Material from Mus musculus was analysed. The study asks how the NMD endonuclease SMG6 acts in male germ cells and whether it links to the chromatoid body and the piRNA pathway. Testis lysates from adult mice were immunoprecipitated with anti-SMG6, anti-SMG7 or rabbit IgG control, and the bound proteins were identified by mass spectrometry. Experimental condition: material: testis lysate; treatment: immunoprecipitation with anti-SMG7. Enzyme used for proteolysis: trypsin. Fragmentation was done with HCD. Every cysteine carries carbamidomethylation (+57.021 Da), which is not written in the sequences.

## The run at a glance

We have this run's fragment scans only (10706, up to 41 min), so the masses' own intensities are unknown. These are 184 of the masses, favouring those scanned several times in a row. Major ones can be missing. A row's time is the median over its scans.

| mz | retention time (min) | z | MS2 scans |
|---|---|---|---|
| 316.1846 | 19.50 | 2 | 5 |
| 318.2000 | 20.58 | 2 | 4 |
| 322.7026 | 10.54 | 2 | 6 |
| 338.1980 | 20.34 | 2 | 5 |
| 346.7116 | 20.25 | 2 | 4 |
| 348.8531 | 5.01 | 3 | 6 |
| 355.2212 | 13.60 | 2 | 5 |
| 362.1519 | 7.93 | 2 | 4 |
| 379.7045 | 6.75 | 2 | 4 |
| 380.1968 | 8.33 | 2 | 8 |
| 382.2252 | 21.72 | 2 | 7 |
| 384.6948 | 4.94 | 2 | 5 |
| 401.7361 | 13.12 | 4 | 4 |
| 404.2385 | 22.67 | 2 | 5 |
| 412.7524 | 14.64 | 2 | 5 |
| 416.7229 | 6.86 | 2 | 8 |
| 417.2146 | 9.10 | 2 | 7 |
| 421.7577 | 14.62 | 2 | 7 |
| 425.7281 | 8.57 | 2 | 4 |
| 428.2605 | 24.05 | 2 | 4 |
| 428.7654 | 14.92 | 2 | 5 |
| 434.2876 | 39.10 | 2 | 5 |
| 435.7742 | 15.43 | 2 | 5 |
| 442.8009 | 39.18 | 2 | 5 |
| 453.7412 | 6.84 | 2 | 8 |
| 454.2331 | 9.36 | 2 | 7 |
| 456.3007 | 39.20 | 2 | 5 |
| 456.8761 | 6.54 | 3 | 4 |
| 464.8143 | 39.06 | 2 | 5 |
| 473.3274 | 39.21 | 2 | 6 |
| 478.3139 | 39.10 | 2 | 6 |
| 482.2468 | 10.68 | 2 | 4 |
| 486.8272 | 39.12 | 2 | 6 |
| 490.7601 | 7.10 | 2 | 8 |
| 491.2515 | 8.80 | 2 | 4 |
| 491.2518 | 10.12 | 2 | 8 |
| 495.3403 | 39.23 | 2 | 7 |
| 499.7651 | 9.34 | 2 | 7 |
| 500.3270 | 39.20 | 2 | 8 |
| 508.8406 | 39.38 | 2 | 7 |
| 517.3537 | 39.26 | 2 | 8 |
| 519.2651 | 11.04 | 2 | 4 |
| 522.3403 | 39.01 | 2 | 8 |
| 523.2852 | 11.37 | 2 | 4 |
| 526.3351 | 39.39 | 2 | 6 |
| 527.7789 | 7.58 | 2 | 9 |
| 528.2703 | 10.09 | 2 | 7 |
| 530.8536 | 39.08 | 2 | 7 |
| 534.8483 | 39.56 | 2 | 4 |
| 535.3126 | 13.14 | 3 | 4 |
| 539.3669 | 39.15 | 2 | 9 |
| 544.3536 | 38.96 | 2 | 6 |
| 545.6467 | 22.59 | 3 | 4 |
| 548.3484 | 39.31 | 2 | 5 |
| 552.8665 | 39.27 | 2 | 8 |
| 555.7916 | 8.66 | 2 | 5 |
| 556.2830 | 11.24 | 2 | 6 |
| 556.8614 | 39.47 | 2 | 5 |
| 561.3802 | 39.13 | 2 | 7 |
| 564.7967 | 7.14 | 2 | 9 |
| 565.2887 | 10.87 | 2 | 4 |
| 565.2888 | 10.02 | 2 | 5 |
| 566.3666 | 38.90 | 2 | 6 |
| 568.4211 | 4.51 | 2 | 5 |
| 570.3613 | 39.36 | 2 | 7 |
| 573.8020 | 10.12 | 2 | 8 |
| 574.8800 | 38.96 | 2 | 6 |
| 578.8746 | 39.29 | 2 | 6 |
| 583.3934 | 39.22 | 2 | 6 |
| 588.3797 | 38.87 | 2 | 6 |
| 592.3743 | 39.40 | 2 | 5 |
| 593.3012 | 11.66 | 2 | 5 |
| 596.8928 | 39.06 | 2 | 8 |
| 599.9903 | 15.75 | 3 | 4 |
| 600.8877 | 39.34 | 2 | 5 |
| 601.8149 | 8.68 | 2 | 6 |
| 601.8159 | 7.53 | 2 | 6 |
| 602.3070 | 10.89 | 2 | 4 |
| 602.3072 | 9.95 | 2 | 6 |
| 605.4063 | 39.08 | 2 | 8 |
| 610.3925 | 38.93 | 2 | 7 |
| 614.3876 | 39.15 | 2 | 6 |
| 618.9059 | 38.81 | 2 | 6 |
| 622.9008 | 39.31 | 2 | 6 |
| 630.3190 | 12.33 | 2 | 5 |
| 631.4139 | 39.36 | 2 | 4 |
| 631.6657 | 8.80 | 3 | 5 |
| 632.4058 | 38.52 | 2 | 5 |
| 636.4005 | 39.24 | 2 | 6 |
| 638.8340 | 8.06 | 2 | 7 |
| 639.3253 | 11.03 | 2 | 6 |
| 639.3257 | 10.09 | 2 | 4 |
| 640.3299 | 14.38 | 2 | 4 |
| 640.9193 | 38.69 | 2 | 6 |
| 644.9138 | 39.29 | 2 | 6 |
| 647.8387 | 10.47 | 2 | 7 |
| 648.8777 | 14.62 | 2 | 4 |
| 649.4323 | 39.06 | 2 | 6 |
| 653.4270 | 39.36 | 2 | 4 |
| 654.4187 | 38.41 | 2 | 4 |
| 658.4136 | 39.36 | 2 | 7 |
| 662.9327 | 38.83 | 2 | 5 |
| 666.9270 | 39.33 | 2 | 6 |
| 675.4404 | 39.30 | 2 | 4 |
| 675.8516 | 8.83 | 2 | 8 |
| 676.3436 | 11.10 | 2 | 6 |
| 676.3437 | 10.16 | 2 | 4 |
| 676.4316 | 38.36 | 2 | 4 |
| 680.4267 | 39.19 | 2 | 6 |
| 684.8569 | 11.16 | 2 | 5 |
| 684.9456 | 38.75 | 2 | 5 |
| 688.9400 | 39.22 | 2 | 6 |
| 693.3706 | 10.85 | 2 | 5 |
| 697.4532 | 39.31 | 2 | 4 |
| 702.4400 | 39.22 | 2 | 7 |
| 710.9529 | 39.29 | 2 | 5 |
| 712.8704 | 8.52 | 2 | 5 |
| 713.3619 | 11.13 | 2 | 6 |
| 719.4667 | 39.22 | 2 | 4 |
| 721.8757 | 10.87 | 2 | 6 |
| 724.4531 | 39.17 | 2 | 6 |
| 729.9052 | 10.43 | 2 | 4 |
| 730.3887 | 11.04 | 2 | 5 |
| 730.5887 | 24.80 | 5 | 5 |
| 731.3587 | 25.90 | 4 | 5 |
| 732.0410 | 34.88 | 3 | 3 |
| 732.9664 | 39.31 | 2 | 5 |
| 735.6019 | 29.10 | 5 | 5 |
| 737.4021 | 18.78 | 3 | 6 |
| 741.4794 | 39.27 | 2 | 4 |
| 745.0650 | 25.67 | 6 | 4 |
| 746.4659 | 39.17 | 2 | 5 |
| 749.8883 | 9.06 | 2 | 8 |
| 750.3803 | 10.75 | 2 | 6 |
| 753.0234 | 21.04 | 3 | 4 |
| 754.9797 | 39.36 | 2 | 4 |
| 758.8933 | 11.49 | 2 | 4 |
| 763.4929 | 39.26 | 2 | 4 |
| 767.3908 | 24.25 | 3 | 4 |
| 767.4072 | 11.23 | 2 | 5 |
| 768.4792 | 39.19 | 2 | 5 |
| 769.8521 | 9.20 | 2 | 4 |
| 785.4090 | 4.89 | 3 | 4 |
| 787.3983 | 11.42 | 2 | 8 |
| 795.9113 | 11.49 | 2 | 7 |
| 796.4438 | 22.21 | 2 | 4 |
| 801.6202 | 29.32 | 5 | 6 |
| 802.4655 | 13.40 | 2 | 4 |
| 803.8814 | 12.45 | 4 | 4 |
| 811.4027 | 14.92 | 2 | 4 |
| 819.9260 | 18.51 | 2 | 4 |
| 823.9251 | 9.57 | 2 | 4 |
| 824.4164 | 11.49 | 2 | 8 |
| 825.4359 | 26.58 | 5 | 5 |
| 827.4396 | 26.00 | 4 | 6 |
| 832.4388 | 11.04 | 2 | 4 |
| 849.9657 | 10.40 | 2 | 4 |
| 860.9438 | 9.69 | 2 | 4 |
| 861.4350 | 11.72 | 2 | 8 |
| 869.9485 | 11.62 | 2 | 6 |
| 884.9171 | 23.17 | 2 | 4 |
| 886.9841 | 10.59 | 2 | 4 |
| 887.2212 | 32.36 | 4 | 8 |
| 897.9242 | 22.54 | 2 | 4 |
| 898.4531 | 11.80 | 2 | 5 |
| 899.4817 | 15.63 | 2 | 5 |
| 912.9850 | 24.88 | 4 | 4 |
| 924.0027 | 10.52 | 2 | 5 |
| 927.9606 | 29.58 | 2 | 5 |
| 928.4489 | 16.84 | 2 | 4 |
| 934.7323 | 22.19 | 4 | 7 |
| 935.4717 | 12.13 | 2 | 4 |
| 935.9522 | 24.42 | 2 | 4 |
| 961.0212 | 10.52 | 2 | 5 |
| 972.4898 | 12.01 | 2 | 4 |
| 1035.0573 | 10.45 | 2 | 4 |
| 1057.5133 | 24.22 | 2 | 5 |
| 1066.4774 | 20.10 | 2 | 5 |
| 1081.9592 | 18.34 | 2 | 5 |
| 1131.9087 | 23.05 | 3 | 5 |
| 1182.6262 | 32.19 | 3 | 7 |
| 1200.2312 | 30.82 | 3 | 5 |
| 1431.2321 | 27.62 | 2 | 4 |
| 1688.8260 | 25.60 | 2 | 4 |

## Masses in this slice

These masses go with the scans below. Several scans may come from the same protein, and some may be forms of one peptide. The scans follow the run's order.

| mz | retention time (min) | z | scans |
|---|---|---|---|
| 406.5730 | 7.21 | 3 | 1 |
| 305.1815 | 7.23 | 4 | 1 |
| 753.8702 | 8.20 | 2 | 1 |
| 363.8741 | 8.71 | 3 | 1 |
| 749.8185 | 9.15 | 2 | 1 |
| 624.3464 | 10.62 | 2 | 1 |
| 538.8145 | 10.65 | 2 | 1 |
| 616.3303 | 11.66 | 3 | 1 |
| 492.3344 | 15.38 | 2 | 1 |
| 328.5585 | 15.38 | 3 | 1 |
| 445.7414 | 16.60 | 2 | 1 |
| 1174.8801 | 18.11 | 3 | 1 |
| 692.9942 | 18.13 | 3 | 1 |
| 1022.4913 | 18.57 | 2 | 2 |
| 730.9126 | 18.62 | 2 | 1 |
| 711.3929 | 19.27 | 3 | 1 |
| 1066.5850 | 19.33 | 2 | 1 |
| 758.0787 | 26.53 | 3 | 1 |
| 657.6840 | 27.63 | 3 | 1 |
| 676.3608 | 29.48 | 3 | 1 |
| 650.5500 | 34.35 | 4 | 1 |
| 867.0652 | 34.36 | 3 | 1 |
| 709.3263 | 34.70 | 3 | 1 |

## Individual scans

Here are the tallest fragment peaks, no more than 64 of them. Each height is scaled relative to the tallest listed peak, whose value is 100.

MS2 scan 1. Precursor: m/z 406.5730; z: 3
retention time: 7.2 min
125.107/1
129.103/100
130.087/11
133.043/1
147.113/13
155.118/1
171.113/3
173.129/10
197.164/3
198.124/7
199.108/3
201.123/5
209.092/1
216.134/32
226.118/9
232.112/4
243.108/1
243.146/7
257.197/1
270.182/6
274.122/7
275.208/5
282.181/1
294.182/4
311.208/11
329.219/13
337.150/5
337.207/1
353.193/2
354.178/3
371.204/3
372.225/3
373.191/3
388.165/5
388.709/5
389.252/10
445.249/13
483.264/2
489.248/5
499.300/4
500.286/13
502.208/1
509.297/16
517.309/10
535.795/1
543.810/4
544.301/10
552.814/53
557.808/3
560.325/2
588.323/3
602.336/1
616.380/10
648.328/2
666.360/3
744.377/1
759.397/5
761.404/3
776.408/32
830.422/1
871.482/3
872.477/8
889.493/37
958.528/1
Fragment annotation: y1 +K 147.113, y2 +K 275.208, y3 +N 389.252, y4 +Q 517.309, y5 +V 616.380, y6 +C 776.408, y6++ 388.709, y7 +L 889.493, y7++ 445.249, y8++ +K 509.297, y9++ +S 552.814, b2 +LS 201.123, b3 +K 329.219, b5 +LC 602.336, y1-H2O 129.103, y1-NH3 130.087, y2-H2O 257.197, y3-NH3 372.225, y4-H2O 499.300, y4-NH3 500.286, y9-H2O++ 543.810, y9-NH3++ 544.301, b3-H2O 311.208, a2 173.129, internal SK-H2O 198.124, internal SK 216.134, internal QN 243.108, internal NK 243.146, internal LC 274.122, internal QNK 371.204, internal LCV 373.191, internal CVQ 388.165, internal SKLC 489.248, internal CVQN 502.208, C(cam) immonium 133.043
Peptide call: LSKLCVQNKK
Conf.: 99%
From: Inositol 1,4,5-trisphosphate-gated calcium channel ITPR2 (Itpr2, Q9Z329)

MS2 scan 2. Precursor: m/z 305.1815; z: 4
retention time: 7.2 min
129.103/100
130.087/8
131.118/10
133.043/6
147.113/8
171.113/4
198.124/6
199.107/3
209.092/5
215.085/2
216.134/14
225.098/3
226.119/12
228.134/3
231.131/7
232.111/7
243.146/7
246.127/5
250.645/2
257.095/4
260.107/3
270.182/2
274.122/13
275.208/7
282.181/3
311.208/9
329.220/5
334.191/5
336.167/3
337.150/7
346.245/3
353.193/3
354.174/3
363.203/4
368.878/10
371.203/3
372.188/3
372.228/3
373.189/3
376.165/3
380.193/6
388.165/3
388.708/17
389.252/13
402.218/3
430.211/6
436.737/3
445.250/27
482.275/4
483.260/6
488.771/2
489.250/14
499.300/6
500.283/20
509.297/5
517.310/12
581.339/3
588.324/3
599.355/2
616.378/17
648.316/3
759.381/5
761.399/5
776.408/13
Same neutral mass as scan 1, at another charge and at about the same time. Shared peaks include scan 1's y2, y3, y4, y5, y6, y6++, y7++ and y8++.
Fragment annotation: y1 +K 147.113, y2 +K 275.208, y3 +N 389.252, y4 +Q 517.310, y5 +V 616.378, y6 +C 776.408, y6++ 388.708, y7++ +L 445.250, y8++ +K 509.297, y9+++ +S 368.878, b3 +LSK 329.220, y1-H2O 129.103, y1-NH3 130.087, y3-NH3 372.228, y4-H2O 499.300, y4-NH3 500.283, y4-NH3++ 250.645, y5-NH3 599.355, y6-NH3 759.381, y6-NH3++ 380.193, y7-NH3++ 436.737, b3-H2O 311.208, internal QNK 371.203, internal LCV 373.189, internal CVQ 388.165, internal KLC 402.218, internal SKLC 489.250, C(cam) immonium 133.043
Peptide call: LSKLCVQNKK
Conf.: 99%
From: Inositol 1,4,5-trisphosphate-gated calcium channel ITPR2 (Itpr2, Q9Z329)

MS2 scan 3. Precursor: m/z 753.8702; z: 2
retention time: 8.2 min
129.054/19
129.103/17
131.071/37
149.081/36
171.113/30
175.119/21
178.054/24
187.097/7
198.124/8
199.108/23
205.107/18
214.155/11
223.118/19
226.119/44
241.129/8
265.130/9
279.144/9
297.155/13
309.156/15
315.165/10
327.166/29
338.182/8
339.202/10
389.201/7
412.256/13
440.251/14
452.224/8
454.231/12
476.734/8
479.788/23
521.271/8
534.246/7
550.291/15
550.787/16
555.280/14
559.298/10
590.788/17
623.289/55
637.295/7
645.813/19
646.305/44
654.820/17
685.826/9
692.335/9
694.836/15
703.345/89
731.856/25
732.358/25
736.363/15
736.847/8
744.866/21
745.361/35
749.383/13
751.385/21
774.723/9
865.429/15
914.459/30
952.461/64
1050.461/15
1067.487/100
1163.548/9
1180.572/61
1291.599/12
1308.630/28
Fragment annotation: y1 +R 175.119, y2 +Y 338.182, y3 +N 452.224, y5 +GN 623.289, y6 +K 751.385, y7 +N 865.429, y8 +S 952.461, y8++ 476.734, y9 +D 1067.487, y9++ 534.246, y10 +I 1180.572, y10++ 590.788, y11 +Q 1308.630, y11++ 654.820, y12++ +P 703.345, b2 +TP 199.108, b3 +Q 327.166, b4 +I 440.251, b5 +D 555.280, y9-NH3 1050.461, y10-NH3 1163.548, y11-NH3 1291.599, y11-H2O++ 645.813, y11-NH3++ 646.305, y12-NH3++ 694.836, b3-H2O 309.156, a2 171.113, a4 412.256, prec-H2O++ 744.866, prec-NH3++ 745.361, internal PQ-CO 198.124, internal PQ 226.119, internal PQI 339.202, internal PQID 454.231
Peptide call: TPQIDSNKGNNYR
Conf.: 99%
From: Inositol 1,4,5-trisphosphate-gated calcium channel ITPR2 (Itpr2, Q9Z329)

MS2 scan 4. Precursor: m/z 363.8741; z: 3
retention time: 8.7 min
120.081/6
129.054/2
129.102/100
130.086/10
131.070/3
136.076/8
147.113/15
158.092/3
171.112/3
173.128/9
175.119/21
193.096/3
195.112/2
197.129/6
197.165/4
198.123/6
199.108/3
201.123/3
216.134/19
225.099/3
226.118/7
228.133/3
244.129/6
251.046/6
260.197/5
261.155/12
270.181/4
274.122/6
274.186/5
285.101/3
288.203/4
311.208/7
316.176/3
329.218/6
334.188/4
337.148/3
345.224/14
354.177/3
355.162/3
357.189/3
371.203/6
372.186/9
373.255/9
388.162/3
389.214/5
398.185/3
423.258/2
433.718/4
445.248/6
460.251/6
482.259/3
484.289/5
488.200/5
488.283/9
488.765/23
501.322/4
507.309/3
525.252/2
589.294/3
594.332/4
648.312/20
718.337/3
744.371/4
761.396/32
Relative to scan 2, the neutral mass is about 128.10 Da lighter. The peaks in common include scan 2's b3 and y1. Moved by the same mass, divided by the ion's charge: that scan's y3 to 261.155 (y2 here), y4 to 389.214 (y3 here), y5 to 488.283 (y4 here), y6 to 648.312 (y5 here), y8++ to 445.248 (y7++ here).
Fragment annotation: y1 +K 147.113, y2 +N 261.155, y3 +Q 389.214, y3++ 195.112, y4 +V 488.283, y5 +C 648.312, y6 +L 761.396, y7++ +K 445.248, y8++ +S 488.765, b2 +LS 201.123, b3 +K 329.218, y1-H2O 129.102, y1-NH3 130.086, y2-NH3 244.129, y3-H2O 371.203, y3-NH3 372.186, y6-NH3 744.371, b3-H2O 311.208, a2 173.128, internal CVQ 388.162
Peptide call: LSKLCVQNK
Conf.: 99%
From: Inositol 1,4,5-trisphosphate-gated calcium channel ITPR2 (Itpr2, Q9Z329)

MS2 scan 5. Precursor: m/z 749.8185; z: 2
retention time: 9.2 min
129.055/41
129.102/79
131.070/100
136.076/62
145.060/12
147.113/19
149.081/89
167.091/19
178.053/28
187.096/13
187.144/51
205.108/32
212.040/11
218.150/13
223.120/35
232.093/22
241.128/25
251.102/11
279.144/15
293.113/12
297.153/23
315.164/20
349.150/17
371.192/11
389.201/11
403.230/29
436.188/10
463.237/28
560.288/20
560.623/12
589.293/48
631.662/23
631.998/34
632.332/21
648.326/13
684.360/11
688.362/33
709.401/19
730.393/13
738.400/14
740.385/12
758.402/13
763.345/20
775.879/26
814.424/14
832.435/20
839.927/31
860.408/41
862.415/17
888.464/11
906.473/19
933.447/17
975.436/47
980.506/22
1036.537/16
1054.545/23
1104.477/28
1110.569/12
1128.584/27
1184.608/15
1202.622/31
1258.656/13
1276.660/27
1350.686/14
Fragment annotation: y1 +K 147.113, y2 +A 218.150, y4 +GQ 403.230, y6 +GE 589.293, y7 +V 688.362, y9 +GD 860.408, y10 +N[Deamidated] 975.436, y11 +E 1104.477, b2 +SG 145.060, b3 +S 232.093, y1-H2O 129.102, Y immonium 136.076
Peptide call: SGSYEN[Deamidated]GDVGEGQAK
Conf.: 99%
From: Inositol 1,4,5-trisphosphate-gated calcium channel ITPR2 (Itpr2, Q9Z329)

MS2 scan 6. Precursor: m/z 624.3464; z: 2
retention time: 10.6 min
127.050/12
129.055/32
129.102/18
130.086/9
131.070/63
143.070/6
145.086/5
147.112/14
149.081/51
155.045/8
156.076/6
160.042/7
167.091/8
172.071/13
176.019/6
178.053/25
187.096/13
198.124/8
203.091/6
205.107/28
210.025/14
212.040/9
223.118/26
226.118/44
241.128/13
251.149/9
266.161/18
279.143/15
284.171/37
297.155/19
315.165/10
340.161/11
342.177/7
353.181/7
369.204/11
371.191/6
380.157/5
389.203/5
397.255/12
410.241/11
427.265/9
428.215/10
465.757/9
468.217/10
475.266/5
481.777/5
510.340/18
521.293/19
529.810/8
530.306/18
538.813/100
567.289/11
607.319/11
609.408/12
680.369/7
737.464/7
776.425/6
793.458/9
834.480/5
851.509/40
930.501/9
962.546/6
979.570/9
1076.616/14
Fragment annotation: y1 +K 147.112, y2 +H 284.171, y3 +L 397.255, y4 +L 510.340, y5 +V 609.408, y6 +Q 737.464, y7 +N 851.509, y8 +Q 979.570, y9 +P 1076.616, y9++ 538.813, b2 +GN 172.071, y1-H2O 129.102, y1-NH3 130.086, y2-H2O 266.161, y7-NH3 834.480, y8-NH3 962.546, y8-NH3++ 481.777, b2-NH3 155.045, b4-NH3 380.157, a3 241.128, internal NPQ 340.161, internal NQV 342.177, internal PQNQ 468.217, internal PQNQV 567.289, internal PQNQVL 680.369
Peptide call: GNPQNQVLLHK
Conf.: 99%
From: Inositol 1,4,5-trisphosphate-gated calcium channel ITPR2 (Itpr2, Q9Z329)

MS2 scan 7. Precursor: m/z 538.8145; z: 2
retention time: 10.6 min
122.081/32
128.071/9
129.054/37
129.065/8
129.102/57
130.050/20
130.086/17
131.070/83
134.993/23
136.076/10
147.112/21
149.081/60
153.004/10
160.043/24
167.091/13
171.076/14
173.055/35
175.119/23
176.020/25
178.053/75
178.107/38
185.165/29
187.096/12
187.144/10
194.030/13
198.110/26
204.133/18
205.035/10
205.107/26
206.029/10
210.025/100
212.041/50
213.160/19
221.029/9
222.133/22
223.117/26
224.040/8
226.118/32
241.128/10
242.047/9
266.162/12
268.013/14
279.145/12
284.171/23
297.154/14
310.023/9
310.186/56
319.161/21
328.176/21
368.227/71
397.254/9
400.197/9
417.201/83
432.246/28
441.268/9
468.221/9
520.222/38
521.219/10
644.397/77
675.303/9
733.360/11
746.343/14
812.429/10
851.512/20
Relative to scan 6, this peptide measures about 171.06 Da lighter. The peaks in common include scan 6's y1, y2, y3 and y7.
Fragment annotation: y1 +K 147.112, y2 +H 284.171, y3 +L 397.254, y7 851.512, b2 +PQ 226.118, b4 +NQ 468.221, y1-H2O 129.102, y1-NH3 130.086, y2-H2O 266.162
Peptide call: PQNQVLLHK
Conf.: 75%
From: Inositol 1,4,5-trisphosphate-gated calcium channel ITPR2 (Itpr2, Q9Z329), if the peptide is right

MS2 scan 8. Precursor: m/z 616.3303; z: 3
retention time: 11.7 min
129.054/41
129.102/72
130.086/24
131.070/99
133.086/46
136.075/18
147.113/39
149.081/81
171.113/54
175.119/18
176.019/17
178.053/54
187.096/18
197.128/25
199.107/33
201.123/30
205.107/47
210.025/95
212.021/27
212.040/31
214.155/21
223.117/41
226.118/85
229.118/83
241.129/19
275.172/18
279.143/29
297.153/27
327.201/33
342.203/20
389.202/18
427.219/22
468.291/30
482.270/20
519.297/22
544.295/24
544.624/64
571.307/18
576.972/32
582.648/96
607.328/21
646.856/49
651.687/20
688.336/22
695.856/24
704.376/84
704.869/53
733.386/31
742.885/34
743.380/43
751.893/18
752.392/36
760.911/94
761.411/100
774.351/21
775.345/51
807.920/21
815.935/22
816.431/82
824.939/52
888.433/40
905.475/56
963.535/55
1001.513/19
Against scan 3, the neutral mass is about 340.24 Da heavier. Shared peaks include scan 3's b2. Shifted by that mass, divided by the ion's charge: scan 3's y5 to 963.535 (y8 here), y8++ to 646.856 (y11++ here), y9++ to 704.376 (y12++ here), y10++ to 760.911 (y13++ here), y11++ to 824.939 (y14++ here).
Fragment annotation: y1 +K 147.113, y8 963.535, y8++ 482.270, y11++ +SNK 646.856, y12++ +D 704.376, y13++ +I 760.911, y14++ +Q 824.939, y15+++ +P 582.648, b2 +TP 199.107, y1-H2O 129.102, y1-NH3 130.086, y12-NH3++ 695.856, y13-NH3++ 752.392, y14-H2O++ 815.935, y14-NH3++ 816.431, a2 171.113, Y immonium 136.075, y13++ isotope 761.411
Peptide call: TPQIDSNKGNNYRIVK
Conf.: 90%
From: Inositol 1,4,5-trisphosphate-gated calcium channel ITPR2 (Itpr2, Q9Z329)

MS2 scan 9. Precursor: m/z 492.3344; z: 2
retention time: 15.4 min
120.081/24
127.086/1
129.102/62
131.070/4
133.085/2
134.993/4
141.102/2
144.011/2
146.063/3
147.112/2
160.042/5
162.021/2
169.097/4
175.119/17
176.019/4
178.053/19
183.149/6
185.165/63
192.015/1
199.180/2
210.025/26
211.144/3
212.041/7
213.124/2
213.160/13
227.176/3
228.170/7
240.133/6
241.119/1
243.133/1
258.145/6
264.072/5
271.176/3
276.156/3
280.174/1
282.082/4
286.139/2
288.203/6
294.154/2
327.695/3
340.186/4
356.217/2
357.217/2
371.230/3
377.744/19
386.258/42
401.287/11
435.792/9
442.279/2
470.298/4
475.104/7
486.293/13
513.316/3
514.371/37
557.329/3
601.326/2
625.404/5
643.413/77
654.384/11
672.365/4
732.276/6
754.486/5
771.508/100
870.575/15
Fragment annotation: y1 +R 175.119, y2 +I 288.203, y3 +L 401.287, y4 +I 514.371, y5 +E 643.413, y6 +K 771.508, y6++ 386.258, y7 +V 870.575, y7++ 435.792, b2 +IV 213.160, b4 +KE 470.298, y2-NH3 271.176, y5-H2O 625.404, y6-NH3 754.486, y6-NH3++ 377.744, a2 185.165, internal IL-CO 199.180, internal IL 227.176, internal VK 228.170, internal KE-H2O 240.133, internal EI 243.133, internal KE 258.145, internal EIL 356.217, internal KEI 371.230
Peptide call: IVKEILIR
Conf.: 99%
From: Inositol 1,4,5-trisphosphate-gated calcium channel ITPR2 (Itpr2, Q9Z329)

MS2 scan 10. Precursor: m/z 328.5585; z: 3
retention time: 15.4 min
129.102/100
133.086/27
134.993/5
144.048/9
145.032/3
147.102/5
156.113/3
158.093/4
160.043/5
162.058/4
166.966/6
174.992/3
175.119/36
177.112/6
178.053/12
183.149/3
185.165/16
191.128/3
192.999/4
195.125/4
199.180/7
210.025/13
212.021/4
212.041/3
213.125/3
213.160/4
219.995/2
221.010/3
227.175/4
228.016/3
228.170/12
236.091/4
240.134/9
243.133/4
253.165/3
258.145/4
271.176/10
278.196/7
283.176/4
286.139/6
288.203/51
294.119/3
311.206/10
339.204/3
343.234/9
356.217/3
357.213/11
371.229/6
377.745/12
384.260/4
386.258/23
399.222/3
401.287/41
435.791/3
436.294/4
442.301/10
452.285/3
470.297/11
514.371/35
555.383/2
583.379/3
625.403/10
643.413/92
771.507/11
The same neutral mass as scan 9, in a different charge state and at about the same time. Recurring here: scan 9's y1, y2, y3, y4, y5, y6, y6++ and y7++.
Fragment annotation: y1 +R 175.119, y2 +I 288.203, y3 +L 401.287, y4 +I 514.371, y5 +E 643.413, y6 +K 771.507, y6++ 386.258, y7++ +V 435.791, b2 +IV 213.160, b4 +KE 470.297, b5 +I 583.379, y1-NH3 158.093, y2-NH3 271.176, y3-NH3 384.260, y5-H2O 625.403, y6-NH3++ 377.745, b4-H2O 452.285, a2 185.165, a4 442.301, a5 555.383, internal IL-CO 199.180, internal IL 227.175, internal VK 228.170, internal KE-H2O 240.134, internal EI 243.133, internal KE 258.145, internal VKE-H2O 339.204, internal EIL 356.217, internal VKE 357.213, internal KEI 371.229
Peptide call: IVKEILIR
Conf.: 99%
From: Inositol 1,4,5-trisphosphate-gated calcium channel ITPR2 (Itpr2, Q9Z329)

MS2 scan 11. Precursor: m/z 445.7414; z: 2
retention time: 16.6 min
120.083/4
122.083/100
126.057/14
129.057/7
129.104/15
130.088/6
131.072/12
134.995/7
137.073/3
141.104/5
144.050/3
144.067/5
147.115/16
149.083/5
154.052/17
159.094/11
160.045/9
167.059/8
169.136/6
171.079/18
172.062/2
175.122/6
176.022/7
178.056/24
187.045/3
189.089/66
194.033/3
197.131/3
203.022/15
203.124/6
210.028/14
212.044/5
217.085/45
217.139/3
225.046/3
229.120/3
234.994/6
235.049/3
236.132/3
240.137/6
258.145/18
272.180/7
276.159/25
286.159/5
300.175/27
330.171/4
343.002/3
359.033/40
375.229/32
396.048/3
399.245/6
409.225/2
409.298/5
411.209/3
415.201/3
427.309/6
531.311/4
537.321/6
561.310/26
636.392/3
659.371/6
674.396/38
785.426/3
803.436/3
Fragment annotation: y1 +K 147.115, y2 +E 276.159, y3 +V 375.229, y4 +W 561.310, y5 +L 674.396, y6 +E 803.436, b2 +SE 217.085, b3 +L 330.171, y1-H2O 129.104, y1-NH3 130.088, y2-H2O 258.145, y6-H2O 785.426, a2 189.089, internal LWV 399.245, internal WVE 415.201, W immonium 159.094
Peptide call: SELWVEK
Conf.: 90%
From: Inositol 1,4,5-trisphosphate-gated calcium channel ITPR2 (Itpr2, Q9Z329)

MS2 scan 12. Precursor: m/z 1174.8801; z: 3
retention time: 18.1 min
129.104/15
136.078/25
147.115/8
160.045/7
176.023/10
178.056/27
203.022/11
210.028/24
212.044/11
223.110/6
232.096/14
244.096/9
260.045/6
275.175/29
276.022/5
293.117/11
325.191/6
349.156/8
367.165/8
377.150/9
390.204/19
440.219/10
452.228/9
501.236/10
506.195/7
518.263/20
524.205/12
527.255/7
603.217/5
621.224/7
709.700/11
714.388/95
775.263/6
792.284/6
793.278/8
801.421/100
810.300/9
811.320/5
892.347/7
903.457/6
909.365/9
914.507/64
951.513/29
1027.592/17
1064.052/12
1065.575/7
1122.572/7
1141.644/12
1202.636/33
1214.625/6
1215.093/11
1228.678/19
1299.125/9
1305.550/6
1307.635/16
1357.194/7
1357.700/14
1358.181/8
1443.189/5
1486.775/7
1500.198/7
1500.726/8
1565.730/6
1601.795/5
Fragment annotation: y1 +K 147.115, y3 +GA 275.175, y4 +D 390.204, y5 +Q 518.263, y7 +PV 714.388, y8 +S 801.421, y9 +L 914.507, y10 +L 1027.592, y11 +N 1141.644, y12 +S 1228.678, y26++ 1307.635, y29++ +GDV 1443.189, b3 +SGS 232.096, b5 +YE 524.205, b8 +NGD 810.300, b9 +V 909.365, y1-H2O 129.104, y5-NH3 501.236, y26-NH3++ 1299.125, b4-H2O 377.150, b5-H2O 506.195, b6-NH3 621.224, b8-H2O 792.284, b8-NH3 793.278, b9-NH3 892.347, internal EN 244.096, internal YE 293.117, internal PVQ 325.191, internal PVQD 440.219, Y immonium 136.078
Peptide call: SGSYENGDVGEGQAKGGEEANEESNLLSPVQDGAK
Conf.: 90%
From: Inositol 1,4,5-trisphosphate-gated calcium channel ITPR2 (Itpr2, Q9Z329)

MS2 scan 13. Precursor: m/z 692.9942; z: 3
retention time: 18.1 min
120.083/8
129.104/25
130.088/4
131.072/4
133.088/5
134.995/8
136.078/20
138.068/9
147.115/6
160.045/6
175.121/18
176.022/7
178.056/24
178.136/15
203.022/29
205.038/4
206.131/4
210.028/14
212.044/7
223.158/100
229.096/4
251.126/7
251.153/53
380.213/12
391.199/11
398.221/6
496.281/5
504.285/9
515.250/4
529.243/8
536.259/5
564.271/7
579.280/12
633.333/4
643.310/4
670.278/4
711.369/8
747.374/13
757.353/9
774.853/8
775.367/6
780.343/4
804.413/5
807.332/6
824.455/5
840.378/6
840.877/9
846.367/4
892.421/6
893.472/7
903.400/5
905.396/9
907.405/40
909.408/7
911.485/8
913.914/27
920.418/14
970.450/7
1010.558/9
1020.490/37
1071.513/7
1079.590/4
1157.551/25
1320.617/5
Fragment annotation: y1 +R 175.121, y3 +SE 391.199, y4 +I 504.285, y5 +E 633.333, y6 +N 747.374, y7 +C 907.405, y8 +L 1020.490, y9 +H 1157.551, y9++ 579.280, y10 +Y 1320.617, y12++ +NN 774.853, y13++ +M 840.378, y14++ +F 913.914, y15++ +I 970.450, b2 +HI 251.153, b3 +F 398.221, b5 +MN 643.310, b6 +N 757.353, b7 +Y 920.418, b8++ +H 529.243, y14-NH3++ 905.396, b3-H2O 380.213, b7-NH3 903.400, a2 223.158, a7 892.421, internal NN 229.096, F immonium 120.083, Y immonium 136.078, y13++ isotope 840.877
Peptide call: HIFMNNYHLCNEISER
Conf.: 90%
From: Inositol 1,4,5-trisphosphate-gated calcium channel ITPR2 (Itpr2, Q9Z329)

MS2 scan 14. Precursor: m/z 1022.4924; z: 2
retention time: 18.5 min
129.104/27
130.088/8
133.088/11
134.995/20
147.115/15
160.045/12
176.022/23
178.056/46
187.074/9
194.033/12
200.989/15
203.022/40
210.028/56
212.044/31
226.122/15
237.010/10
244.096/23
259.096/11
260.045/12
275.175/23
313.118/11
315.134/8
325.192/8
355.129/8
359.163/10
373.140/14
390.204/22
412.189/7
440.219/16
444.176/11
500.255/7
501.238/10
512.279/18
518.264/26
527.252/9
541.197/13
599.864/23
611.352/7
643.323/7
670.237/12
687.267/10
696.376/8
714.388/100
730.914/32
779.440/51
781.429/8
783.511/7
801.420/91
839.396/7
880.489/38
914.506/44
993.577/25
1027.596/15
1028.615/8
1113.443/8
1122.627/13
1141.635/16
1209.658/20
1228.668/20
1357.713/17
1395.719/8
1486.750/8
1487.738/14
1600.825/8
Relative to scan 12, this peptide measures about 1478.65 Da lighter. The peaks in common include that scan's y4, y5, y7, y8, y9, y10, y11 and y12.
Fragment annotation: y1 +K 147.115, y3 +GA 275.175, y4 +D 390.204, y5 +Q 518.264, y7 +PV 714.388, y8 +S 801.420, y9 +L 914.506, y10 +L 1027.596, y11 +N 1141.635, y12 +S 1228.668, y13 +E 1357.713, y14 +E 1486.750, b3 +GGE 244.096, b4 +E 373.140, b5 +A 444.176, b7 +NE 687.267, y1-H2O 129.104, y1-NH3 130.088, y5-H2O 500.255, y5-NH3 501.238, y7-H2O 696.376, b4-H2O 355.129, b6-NH3 541.197, b7-NH3 670.237, b11-NH3 1113.443, internal GE 187.074, internal EE 259.096, internal EAN 315.134, internal PVQ 325.192, internal PVQD 440.219
Peptide call: GGEEANEESNLLSPVQDGAK
Conf.: 90%
From: Inositol 1,4,5-trisphosphate-gated calcium channel ITPR2 (Itpr2, Q9Z329)

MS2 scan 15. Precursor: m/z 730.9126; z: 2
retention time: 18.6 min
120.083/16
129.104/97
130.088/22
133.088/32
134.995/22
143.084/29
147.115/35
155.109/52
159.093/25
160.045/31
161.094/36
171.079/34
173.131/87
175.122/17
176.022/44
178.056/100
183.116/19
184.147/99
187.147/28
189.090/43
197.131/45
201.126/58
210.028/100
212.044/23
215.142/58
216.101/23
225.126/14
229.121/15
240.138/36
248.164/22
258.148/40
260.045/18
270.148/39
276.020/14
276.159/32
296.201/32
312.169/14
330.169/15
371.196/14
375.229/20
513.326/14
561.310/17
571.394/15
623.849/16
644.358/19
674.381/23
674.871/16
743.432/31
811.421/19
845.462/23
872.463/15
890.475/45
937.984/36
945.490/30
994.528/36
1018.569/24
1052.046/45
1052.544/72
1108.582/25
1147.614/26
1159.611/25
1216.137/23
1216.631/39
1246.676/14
Relative to scan 11, this peptide measures about 570.34 Da heavier. Recurring here: scan 11's y1, y2, y3 and y4.
Fragment annotation: y1 +K 147.115, y2 +E 276.159, y3 +V 375.229, y4 +W 561.310, y7 +SEL 890.475, y8 +K 1018.569, y9 +E 1147.614, y10 +V 1246.676, y10++ 623.849, b2 +LT 215.142, y1-H2O 129.104, y1-NH3 130.088, y2-H2O 258.148, y7-H2O 872.463, b2-H2O 197.131, b3-H2O 296.201, a2 187.147, internal TVE 330.169, W immonium 159.093
Peptide call: LTVEKSELWVEK
Conf.: 90%
From: Inositol 1,4,5-trisphosphate-gated calcium channel ITPR2 (Itpr2, Q9Z329)

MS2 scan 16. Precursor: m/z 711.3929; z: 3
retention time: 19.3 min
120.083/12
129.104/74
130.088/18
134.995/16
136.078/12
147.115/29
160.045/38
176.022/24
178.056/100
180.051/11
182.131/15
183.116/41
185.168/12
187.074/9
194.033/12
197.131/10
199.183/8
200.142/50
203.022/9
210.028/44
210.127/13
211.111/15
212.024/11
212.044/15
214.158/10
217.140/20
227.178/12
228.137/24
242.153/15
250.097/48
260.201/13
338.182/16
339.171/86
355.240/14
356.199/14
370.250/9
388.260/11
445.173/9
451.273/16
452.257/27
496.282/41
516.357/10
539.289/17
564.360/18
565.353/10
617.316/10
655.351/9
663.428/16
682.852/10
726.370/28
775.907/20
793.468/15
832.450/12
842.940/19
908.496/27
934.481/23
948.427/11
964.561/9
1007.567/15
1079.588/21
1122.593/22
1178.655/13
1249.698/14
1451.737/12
Fragment annotation: y1 +K 147.115, y2 +I 260.201, y3 +Q 388.260, y4 +K 516.357, y6 +NY 793.468, y7 +D 908.496, y8 +V 1007.567, y9 +D 1122.593, y11++ +NQ 682.852, y12 +S 1451.737, y12++ 726.370, y13++ +V 775.907, y14++ +L 832.450, b2 +QV 228.137, b3 +Q 356.199, y1-H2O 129.104, y1-NH3 130.088, y3-H2O 370.250, y10-NH3++ 617.316, b2-H2O 210.127, b2-NH3 211.111, b3-NH3 339.171, b4-H2O 451.273, b4-NH3 452.257, b5-H2O 564.360, b6-H2O 663.428, a2 200.142, internal LL-CO 199.183, internal QL-CO 214.158, internal LL 227.178, internal QL 242.153, internal QLL 355.240, internal SNQD 445.173, Y immonium 136.078
Peptide call: QVQLLVSNQDVDNYKQIK
Conf.: 90%
From: Inositol 1,4,5-trisphosphate-gated calcium channel ITPR2 (Itpr2, Q9Z329)

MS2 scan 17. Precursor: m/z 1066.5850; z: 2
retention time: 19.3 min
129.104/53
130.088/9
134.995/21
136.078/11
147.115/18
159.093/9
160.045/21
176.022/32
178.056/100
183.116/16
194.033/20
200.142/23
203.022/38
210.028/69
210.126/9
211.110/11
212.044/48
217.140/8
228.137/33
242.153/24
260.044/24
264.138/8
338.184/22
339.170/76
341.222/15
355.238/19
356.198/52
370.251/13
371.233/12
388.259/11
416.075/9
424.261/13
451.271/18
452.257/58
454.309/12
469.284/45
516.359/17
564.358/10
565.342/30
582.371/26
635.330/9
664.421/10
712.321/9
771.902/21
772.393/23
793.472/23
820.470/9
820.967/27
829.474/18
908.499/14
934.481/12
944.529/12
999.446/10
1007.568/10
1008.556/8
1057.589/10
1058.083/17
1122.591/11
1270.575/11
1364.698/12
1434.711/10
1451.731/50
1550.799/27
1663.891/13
Same neutral mass as scan 16, at another charge and at about the same time. The peaks in common include that scan's y1, y3, y4, y6, y7, y8, y9 and y12.
Fragment annotation: y1 +K 147.115, y3 +QI 388.259, y4 +K 516.359, y6 +NY 793.472, y7 +D 908.499, y8 +V 1007.568, y9 +D 1122.591, y11 +NQ 1364.698, y12 +S 1451.731, y13 +V 1550.799, y14 +L 1663.891, b2 +QV 228.137, b3 +Q 356.198, b4 +L 469.284, b5 +L 582.371, y1-H2O 129.104, y1-NH3 130.088, y3-H2O 370.251, y3-NH3 371.233, y12-NH3 1434.711, b2-H2O 210.126, b2-NH3 211.110, b3-H2O 338.184, b3-NH3 339.170, b4-H2O 451.271, b4-NH3 452.257, b5-H2O 564.358, b5-NH3 565.342, a2 200.142, prec-H2O++ 1057.589, prec-NH3++ 1058.083, internal QL 242.153, internal VQL 341.222, internal QLL 355.238, internal VQLL 454.309, Y immonium 136.078
Peptide call: QVQLLVSNQDVDNYKQIK
Conf.: 90%
From: Inositol 1,4,5-trisphosphate-gated calcium channel ITPR2 (Itpr2, Q9Z329)

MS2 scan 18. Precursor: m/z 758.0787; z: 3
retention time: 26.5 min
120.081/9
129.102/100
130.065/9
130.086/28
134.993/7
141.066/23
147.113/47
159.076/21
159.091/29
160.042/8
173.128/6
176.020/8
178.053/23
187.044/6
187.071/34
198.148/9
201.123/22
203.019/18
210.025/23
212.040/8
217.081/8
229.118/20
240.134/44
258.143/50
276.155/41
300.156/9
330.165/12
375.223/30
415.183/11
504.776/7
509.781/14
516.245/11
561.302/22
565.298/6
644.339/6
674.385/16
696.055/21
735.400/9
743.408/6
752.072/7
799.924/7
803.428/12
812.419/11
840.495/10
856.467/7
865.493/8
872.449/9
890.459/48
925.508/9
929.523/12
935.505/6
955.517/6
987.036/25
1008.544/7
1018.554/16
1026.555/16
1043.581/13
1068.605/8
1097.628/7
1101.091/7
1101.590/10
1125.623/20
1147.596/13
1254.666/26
Against scan 15, the neutral mass is about 811.40 Da heavier. Recurring here: that scan's y1, y2, y3, y4, y7, y8 and y9. Shifted by that mass: that scan's b2 to 1026.555 (b9 here).
Fragment annotation: y1 +K 147.113, y2 +E 276.155, y3 +V 375.223, y4 +W 561.302, y5 +L 674.385, y6 +E 803.428, y7 +S 890.459, y8 +K 1018.554, y8++ 509.781, y9 +E 1147.596, y14++ 865.493, y15++ +Q 929.523, y16++ +D 987.036, y17++ +L 1043.581, y17+++ 696.055, y18++ +D 1101.091, b2 +AD 187.071, b3 +L 300.156, b4 +D 415.183, b7 +QLR 812.419, b8 +L 925.508, b9 +T 1026.555, b10 +V 1125.623, b11 +E 1254.666, b13++ +KS 735.400, b14++ +E 799.924, b15++ +L 856.467, y1-H2O 129.102, y1-NH3 130.086, y2-H2O 258.143, y7-H2O 872.449, y9-H2O++ 565.298, b9-H2O 1008.544, b9-H2O++ 504.776, a2 159.076, a10 1097.628, prec-H2O+++ 752.072, internal TV-CO 173.128, internal TV 201.123, internal SE 217.081, internal DL 229.118, internal TVE 330.165, internal SELW 516.245, W immonium 159.091, y18++ isotope 1101.590
Peptide call: ADLDQLRLTVEKSELWVEK
Conf.: 99%
From: Inositol 1,4,5-trisphosphate-gated calcium channel ITPR2 (Itpr2, Q9Z329)

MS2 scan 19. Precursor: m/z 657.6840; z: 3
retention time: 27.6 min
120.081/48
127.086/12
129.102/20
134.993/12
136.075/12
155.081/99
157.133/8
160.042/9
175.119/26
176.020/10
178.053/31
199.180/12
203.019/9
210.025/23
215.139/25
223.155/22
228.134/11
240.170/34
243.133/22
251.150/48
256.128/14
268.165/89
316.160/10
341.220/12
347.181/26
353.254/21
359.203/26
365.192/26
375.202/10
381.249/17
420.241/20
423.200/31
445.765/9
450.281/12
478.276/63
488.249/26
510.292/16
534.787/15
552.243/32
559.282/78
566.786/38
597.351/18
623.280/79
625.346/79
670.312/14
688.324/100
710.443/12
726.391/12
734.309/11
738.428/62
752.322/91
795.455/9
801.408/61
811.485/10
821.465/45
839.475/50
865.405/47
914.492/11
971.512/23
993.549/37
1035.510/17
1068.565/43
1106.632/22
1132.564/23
Fragment annotation: y1 +R 175.119, y3 +TM[Oxidation] 423.200, y4 +E 552.243, y5 +A 623.280, y6 +E 752.322, y7 +L 865.405, y9 +GL 1035.510, y10 +P 1132.564, y10++ 566.786, b2 +HL 251.150, b3 +N 365.192, b4 +L 478.276, b5 +F 625.346, b6 +L 738.428, b7 +T 839.475, b7++ 420.241, b9 +PG 993.549, b10 +L 1106.632, y3-CH4SO 359.203, y5-CH4SO 559.282, y6-CH4SO 688.324, y6-H2O 734.309, y7-CH4SO 801.408, y8-CH4SO 914.492, y9-CH4SO 971.512, y10-CH4SO 1068.565, y10-CH4SO++ 534.787, b3-H2O 347.181, b7-H2O 821.465, a2 223.155, a4 450.281, a5 597.351, a7 811.485, internal PG-CO 127.086, internal PG 155.081, internal LT 215.139, internal LN 228.134, internal LE 243.133, internal TPG 256.128, internal PGL 268.165, internal LNL 341.220, internal NLF 375.202, internal PGLL 381.249, internal PGLLE 510.292, F immonium 120.081
Peptide call: HLNLFLTPGLLEAETM[Oxidation]R
Conf.: 99%
From: Inositol 1,4,5-trisphosphate-gated calcium channel ITPR2 (Itpr2, Q9Z329)

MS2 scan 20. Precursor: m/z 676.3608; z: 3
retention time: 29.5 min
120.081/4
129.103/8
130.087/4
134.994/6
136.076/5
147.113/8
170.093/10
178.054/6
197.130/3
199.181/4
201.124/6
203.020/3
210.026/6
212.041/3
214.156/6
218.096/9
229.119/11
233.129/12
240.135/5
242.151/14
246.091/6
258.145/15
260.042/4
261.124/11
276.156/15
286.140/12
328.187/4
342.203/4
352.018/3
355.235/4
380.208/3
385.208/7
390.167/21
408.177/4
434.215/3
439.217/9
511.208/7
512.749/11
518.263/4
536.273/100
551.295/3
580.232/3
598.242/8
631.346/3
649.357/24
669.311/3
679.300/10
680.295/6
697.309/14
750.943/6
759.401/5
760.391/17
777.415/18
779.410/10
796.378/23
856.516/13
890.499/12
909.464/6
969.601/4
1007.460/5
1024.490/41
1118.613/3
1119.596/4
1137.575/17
Fragment annotation: y1 +K 147.113, y2 +E 276.156, y3 +Y 439.217, y4 +P 536.273, y5 +I 649.357, y6 +Q 777.415, y7 +L 890.499, y9 +DL 1118.613, b2 +NM 246.091, b5 +GAH 511.208, b6 +S 598.242, b7 +V 697.309, b8 +V 796.378, b9 +L 909.464, b10 +D 1024.490, b10++ 512.749, b11 +L 1137.575, y1-H2O 129.103, y1-NH3 130.087, y2-H2O 258.145, y4-H2O 518.263, y5-H2O 631.346, y6-H2O 759.401, y6-NH3 760.391, y6-H2O++ 380.208, y9-NH3++ 551.295, b6-H2O 580.232, b7-H2O 679.300, b10-NH3 1007.460, a2 218.096, a7 669.311, internal LD-CO 201.124, internal LQ-CO 214.156, internal LD 229.119, internal PY-CO 233.129, internal LQ 242.151, internal PY 261.124, internal VLD 328.187, internal LDL 342.203, internal LLQ 355.235, internal PYE 390.167, Y immonium 136.076
Peptide call: NMGAHSVVLDLLQIPYEK
Conf.: 99%
From: Inositol 1,4,5-trisphosphate-gated calcium channel ITPR2 (Itpr2, Q9Z329)

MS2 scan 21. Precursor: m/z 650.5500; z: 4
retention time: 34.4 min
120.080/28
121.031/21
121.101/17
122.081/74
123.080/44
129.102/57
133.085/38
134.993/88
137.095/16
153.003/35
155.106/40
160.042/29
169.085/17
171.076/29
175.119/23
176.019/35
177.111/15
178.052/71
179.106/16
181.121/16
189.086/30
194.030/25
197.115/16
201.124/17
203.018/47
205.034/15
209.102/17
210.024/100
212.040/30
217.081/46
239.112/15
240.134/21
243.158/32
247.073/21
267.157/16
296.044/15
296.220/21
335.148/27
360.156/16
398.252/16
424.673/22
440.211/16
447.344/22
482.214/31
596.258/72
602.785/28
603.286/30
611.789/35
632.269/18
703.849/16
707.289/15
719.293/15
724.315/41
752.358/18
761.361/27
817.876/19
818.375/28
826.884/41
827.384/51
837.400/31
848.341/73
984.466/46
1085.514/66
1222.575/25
Fragment annotation: y1 +R 175.119, y2 +C 335.148, y3 +F 482.214, y4 +N 596.258, y5 +Q 724.315, y6 +L 837.400, y7 +F 984.466, y8 +T 1085.514, y9 +H 1222.575, y9++ 611.789, y11++ +LA 703.849, y12++ +D 761.361, y13++ +M 826.884, b2 +TD 217.081, b6 719.293, b6++ 360.156, b7 +E 848.341, b7++ 424.673, y5-NH3 707.289, y9-H2O++ 602.785, y12-H2O++ 752.358, y13-H2O++ 817.876, y13-NH3++ 818.375, a2 189.086, internal AH 209.102, internal HT 239.112, internal MD 247.073, F immonium 120.080, y9-H2O++ isotope 603.286, y13++ isotope 827.384
Peptide call: TDEKMNEVMDLAHTFLQNFCR
Conf.: 99%
From: Inositol 1,4,5-trisphosphate-gated calcium channel ITPR2 (Itpr2, Q9Z329)

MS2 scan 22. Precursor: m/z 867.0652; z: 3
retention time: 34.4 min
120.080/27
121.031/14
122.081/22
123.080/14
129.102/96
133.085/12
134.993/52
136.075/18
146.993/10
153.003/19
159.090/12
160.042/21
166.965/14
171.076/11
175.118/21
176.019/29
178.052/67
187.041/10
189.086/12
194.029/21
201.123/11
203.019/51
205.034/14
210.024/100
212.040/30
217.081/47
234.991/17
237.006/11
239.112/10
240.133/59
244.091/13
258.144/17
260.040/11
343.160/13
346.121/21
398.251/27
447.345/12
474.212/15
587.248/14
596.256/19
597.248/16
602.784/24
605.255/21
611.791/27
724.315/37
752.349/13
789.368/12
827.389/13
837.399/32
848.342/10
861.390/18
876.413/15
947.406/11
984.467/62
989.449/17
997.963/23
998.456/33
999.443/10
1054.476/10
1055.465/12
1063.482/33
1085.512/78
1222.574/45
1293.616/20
Same neutral mass as scan 21, in a different charge state and at about the same time. Recurring here: scan 21's y1, y4, y5, y6, y7, y8, y9 and y9++.
Fragment annotation: y1 +R 175.118, y4 +NFC 596.256, y5 +Q 724.315, y6 +L 837.399, y7 +F 984.467, y8 +T 1085.512, y9 +H 1222.574, y9++ 611.791, y10 +A 1293.616, y14++ 876.413, y16++ +NE 997.963, y17++ +M 1063.482, b2 +TD 217.081, b3 +E 346.121, b4 +K 474.212, b5 +M 605.255, b7 +NE 848.342, b8 +V 947.406, b10++ +MD 597.248, y9-H2O++ 602.784, y12-H2O++ 752.349, y16-NH3++ 989.449, y17-H2O++ 1054.476, b5-H2O 587.248, a2 189.086, prec-NH3+++ 861.390, internal HT 239.112, internal EK-H2O 240.133, internal NE 244.091, internal EK 258.144, internal NEV 343.160, F immonium 120.080, y16++ isotope 998.456
Peptide call: TDEKMNEVMDLAHTFLQNFCR
Conf.: 99%
From: Inositol 1,4,5-trisphosphate-gated calcium channel ITPR2 (Itpr2, Q9Z329)

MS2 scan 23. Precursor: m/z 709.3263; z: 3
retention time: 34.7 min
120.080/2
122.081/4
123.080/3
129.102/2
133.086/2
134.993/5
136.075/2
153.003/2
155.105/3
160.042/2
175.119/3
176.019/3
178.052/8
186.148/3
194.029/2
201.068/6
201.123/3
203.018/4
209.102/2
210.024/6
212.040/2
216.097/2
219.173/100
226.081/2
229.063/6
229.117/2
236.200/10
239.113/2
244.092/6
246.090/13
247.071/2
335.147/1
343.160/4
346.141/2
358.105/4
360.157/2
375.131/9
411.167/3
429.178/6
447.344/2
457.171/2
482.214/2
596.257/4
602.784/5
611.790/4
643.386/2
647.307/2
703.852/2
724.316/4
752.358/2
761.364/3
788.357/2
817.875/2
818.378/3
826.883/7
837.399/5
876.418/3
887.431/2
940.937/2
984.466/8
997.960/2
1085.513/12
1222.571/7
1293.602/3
Compared with scan 21, the neutral mass is about 473.21 Da lighter. Shared peaks include that scan's y6, y7, y8, y9, y9++, y11++, y12++ and y13++. Moved by the same mass: that scan's b7 to 375.131 (b3 here).
Fragment annotation: y1 +R 175.119, y2 +C 335.147, y3 +F 482.214, y4 +N 596.257, y5 +Q 724.316, y6 +L 837.399, y7 +F 984.466, y8 +T 1085.513, y9 +H 1222.571, y9++ 611.790, y10 +A 1293.602, y10++ 647.307, y11++ +L 703.852, y12++ +D 761.364, y13++ +M 826.883, y14++ +V 876.418, y15++ +E 940.937, y16++ +N 997.960, b2 +MN 246.090, b3 +E 375.131, y9-H2O++ 602.784, y12-H2O++ 752.358, y13-H2O++ 817.875, b2-NH3 229.063, b3-NH3 358.105, b4-NH3 457.171, internal NEV 343.160, internal VMD 346.141, internal EVM 360.157, F immonium 120.080, y13-H2O++ isotope 818.378
Peptide call: MNEVMDLAHTFLQNFCR
Conf.: 99%
From: Inositol 1,4,5-trisphosphate-gated calcium channel ITPR2 (Itpr2, Q9Z329)

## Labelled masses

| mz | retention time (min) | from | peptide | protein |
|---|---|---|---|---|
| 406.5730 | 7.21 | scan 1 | LSKLCVQNKK | Itpr2 |
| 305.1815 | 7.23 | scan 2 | LSKLCVQNKK | Itpr2 |
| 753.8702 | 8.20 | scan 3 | TPQIDSNKGNNYR | Itpr2 |
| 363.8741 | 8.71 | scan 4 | LSKLCVQNK | Itpr2 |
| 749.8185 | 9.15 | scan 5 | SGSYEN[Deamidated]GDVGEGQAK | Itpr2 |
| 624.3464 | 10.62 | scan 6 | GNPQNQVLLHK | Itpr2 |
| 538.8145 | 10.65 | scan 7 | PQNQVLLHK (uncertain) | Itpr2, if the peptide is right |
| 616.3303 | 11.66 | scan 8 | TPQIDSNKGNNYRIVK | Itpr2 |
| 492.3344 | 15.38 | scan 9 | IVKEILIR | Itpr2 |
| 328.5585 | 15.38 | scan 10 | IVKEILIR | Itpr2 |
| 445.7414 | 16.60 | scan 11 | SELWVEK | Itpr2 |
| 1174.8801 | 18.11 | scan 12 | SGSYENGDVGEGQAKGGEEANEESNLLSPVQDGAK | Itpr2 |
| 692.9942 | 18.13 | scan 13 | HIFMNNYHLCNEISER | Itpr2 |
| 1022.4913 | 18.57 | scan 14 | GGEEANEESNLLSPVQDGAK | Itpr2 |
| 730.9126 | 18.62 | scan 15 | LTVEKSELWVEK | Itpr2 |
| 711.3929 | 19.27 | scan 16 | QVQLLVSNQDVDNYKQIK | Itpr2 |
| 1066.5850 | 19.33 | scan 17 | QVQLLVSNQDVDNYKQIK | Itpr2 |
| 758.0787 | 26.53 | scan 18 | ADLDQLRLTVEKSELWVEK | Itpr2 |
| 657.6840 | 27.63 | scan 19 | HLNLFLTPGLLEAETM[Oxidation]R | Itpr2 |
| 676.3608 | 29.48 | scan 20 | NMGAHSVVLDLLQIPYEK | Itpr2 |
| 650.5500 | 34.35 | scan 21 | TDEKMNEVMDLAHTFLQNFCR | Itpr2 |
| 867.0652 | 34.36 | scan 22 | TDEKMNEVMDLAHTFLQNFCR | Itpr2 |
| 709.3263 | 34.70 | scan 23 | MNEVMDLAHTFLQNFCR | Itpr2 |

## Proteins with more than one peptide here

- Scans 1, 2, 3, 4, 5, 6, 8, 9, 10, 11, 12, 13, 14, 15, 16, 17, 18, 19, 20, 21, 22 and 23: 18 peptides of Inositol 1,4,5-trisphosphate-gated calcium channel ITPR2 (Itpr2, Q9Z329). These scans cover residues 1096-1198 and 1209-1291 of its 2701 residues. Scan 7 may belong here too.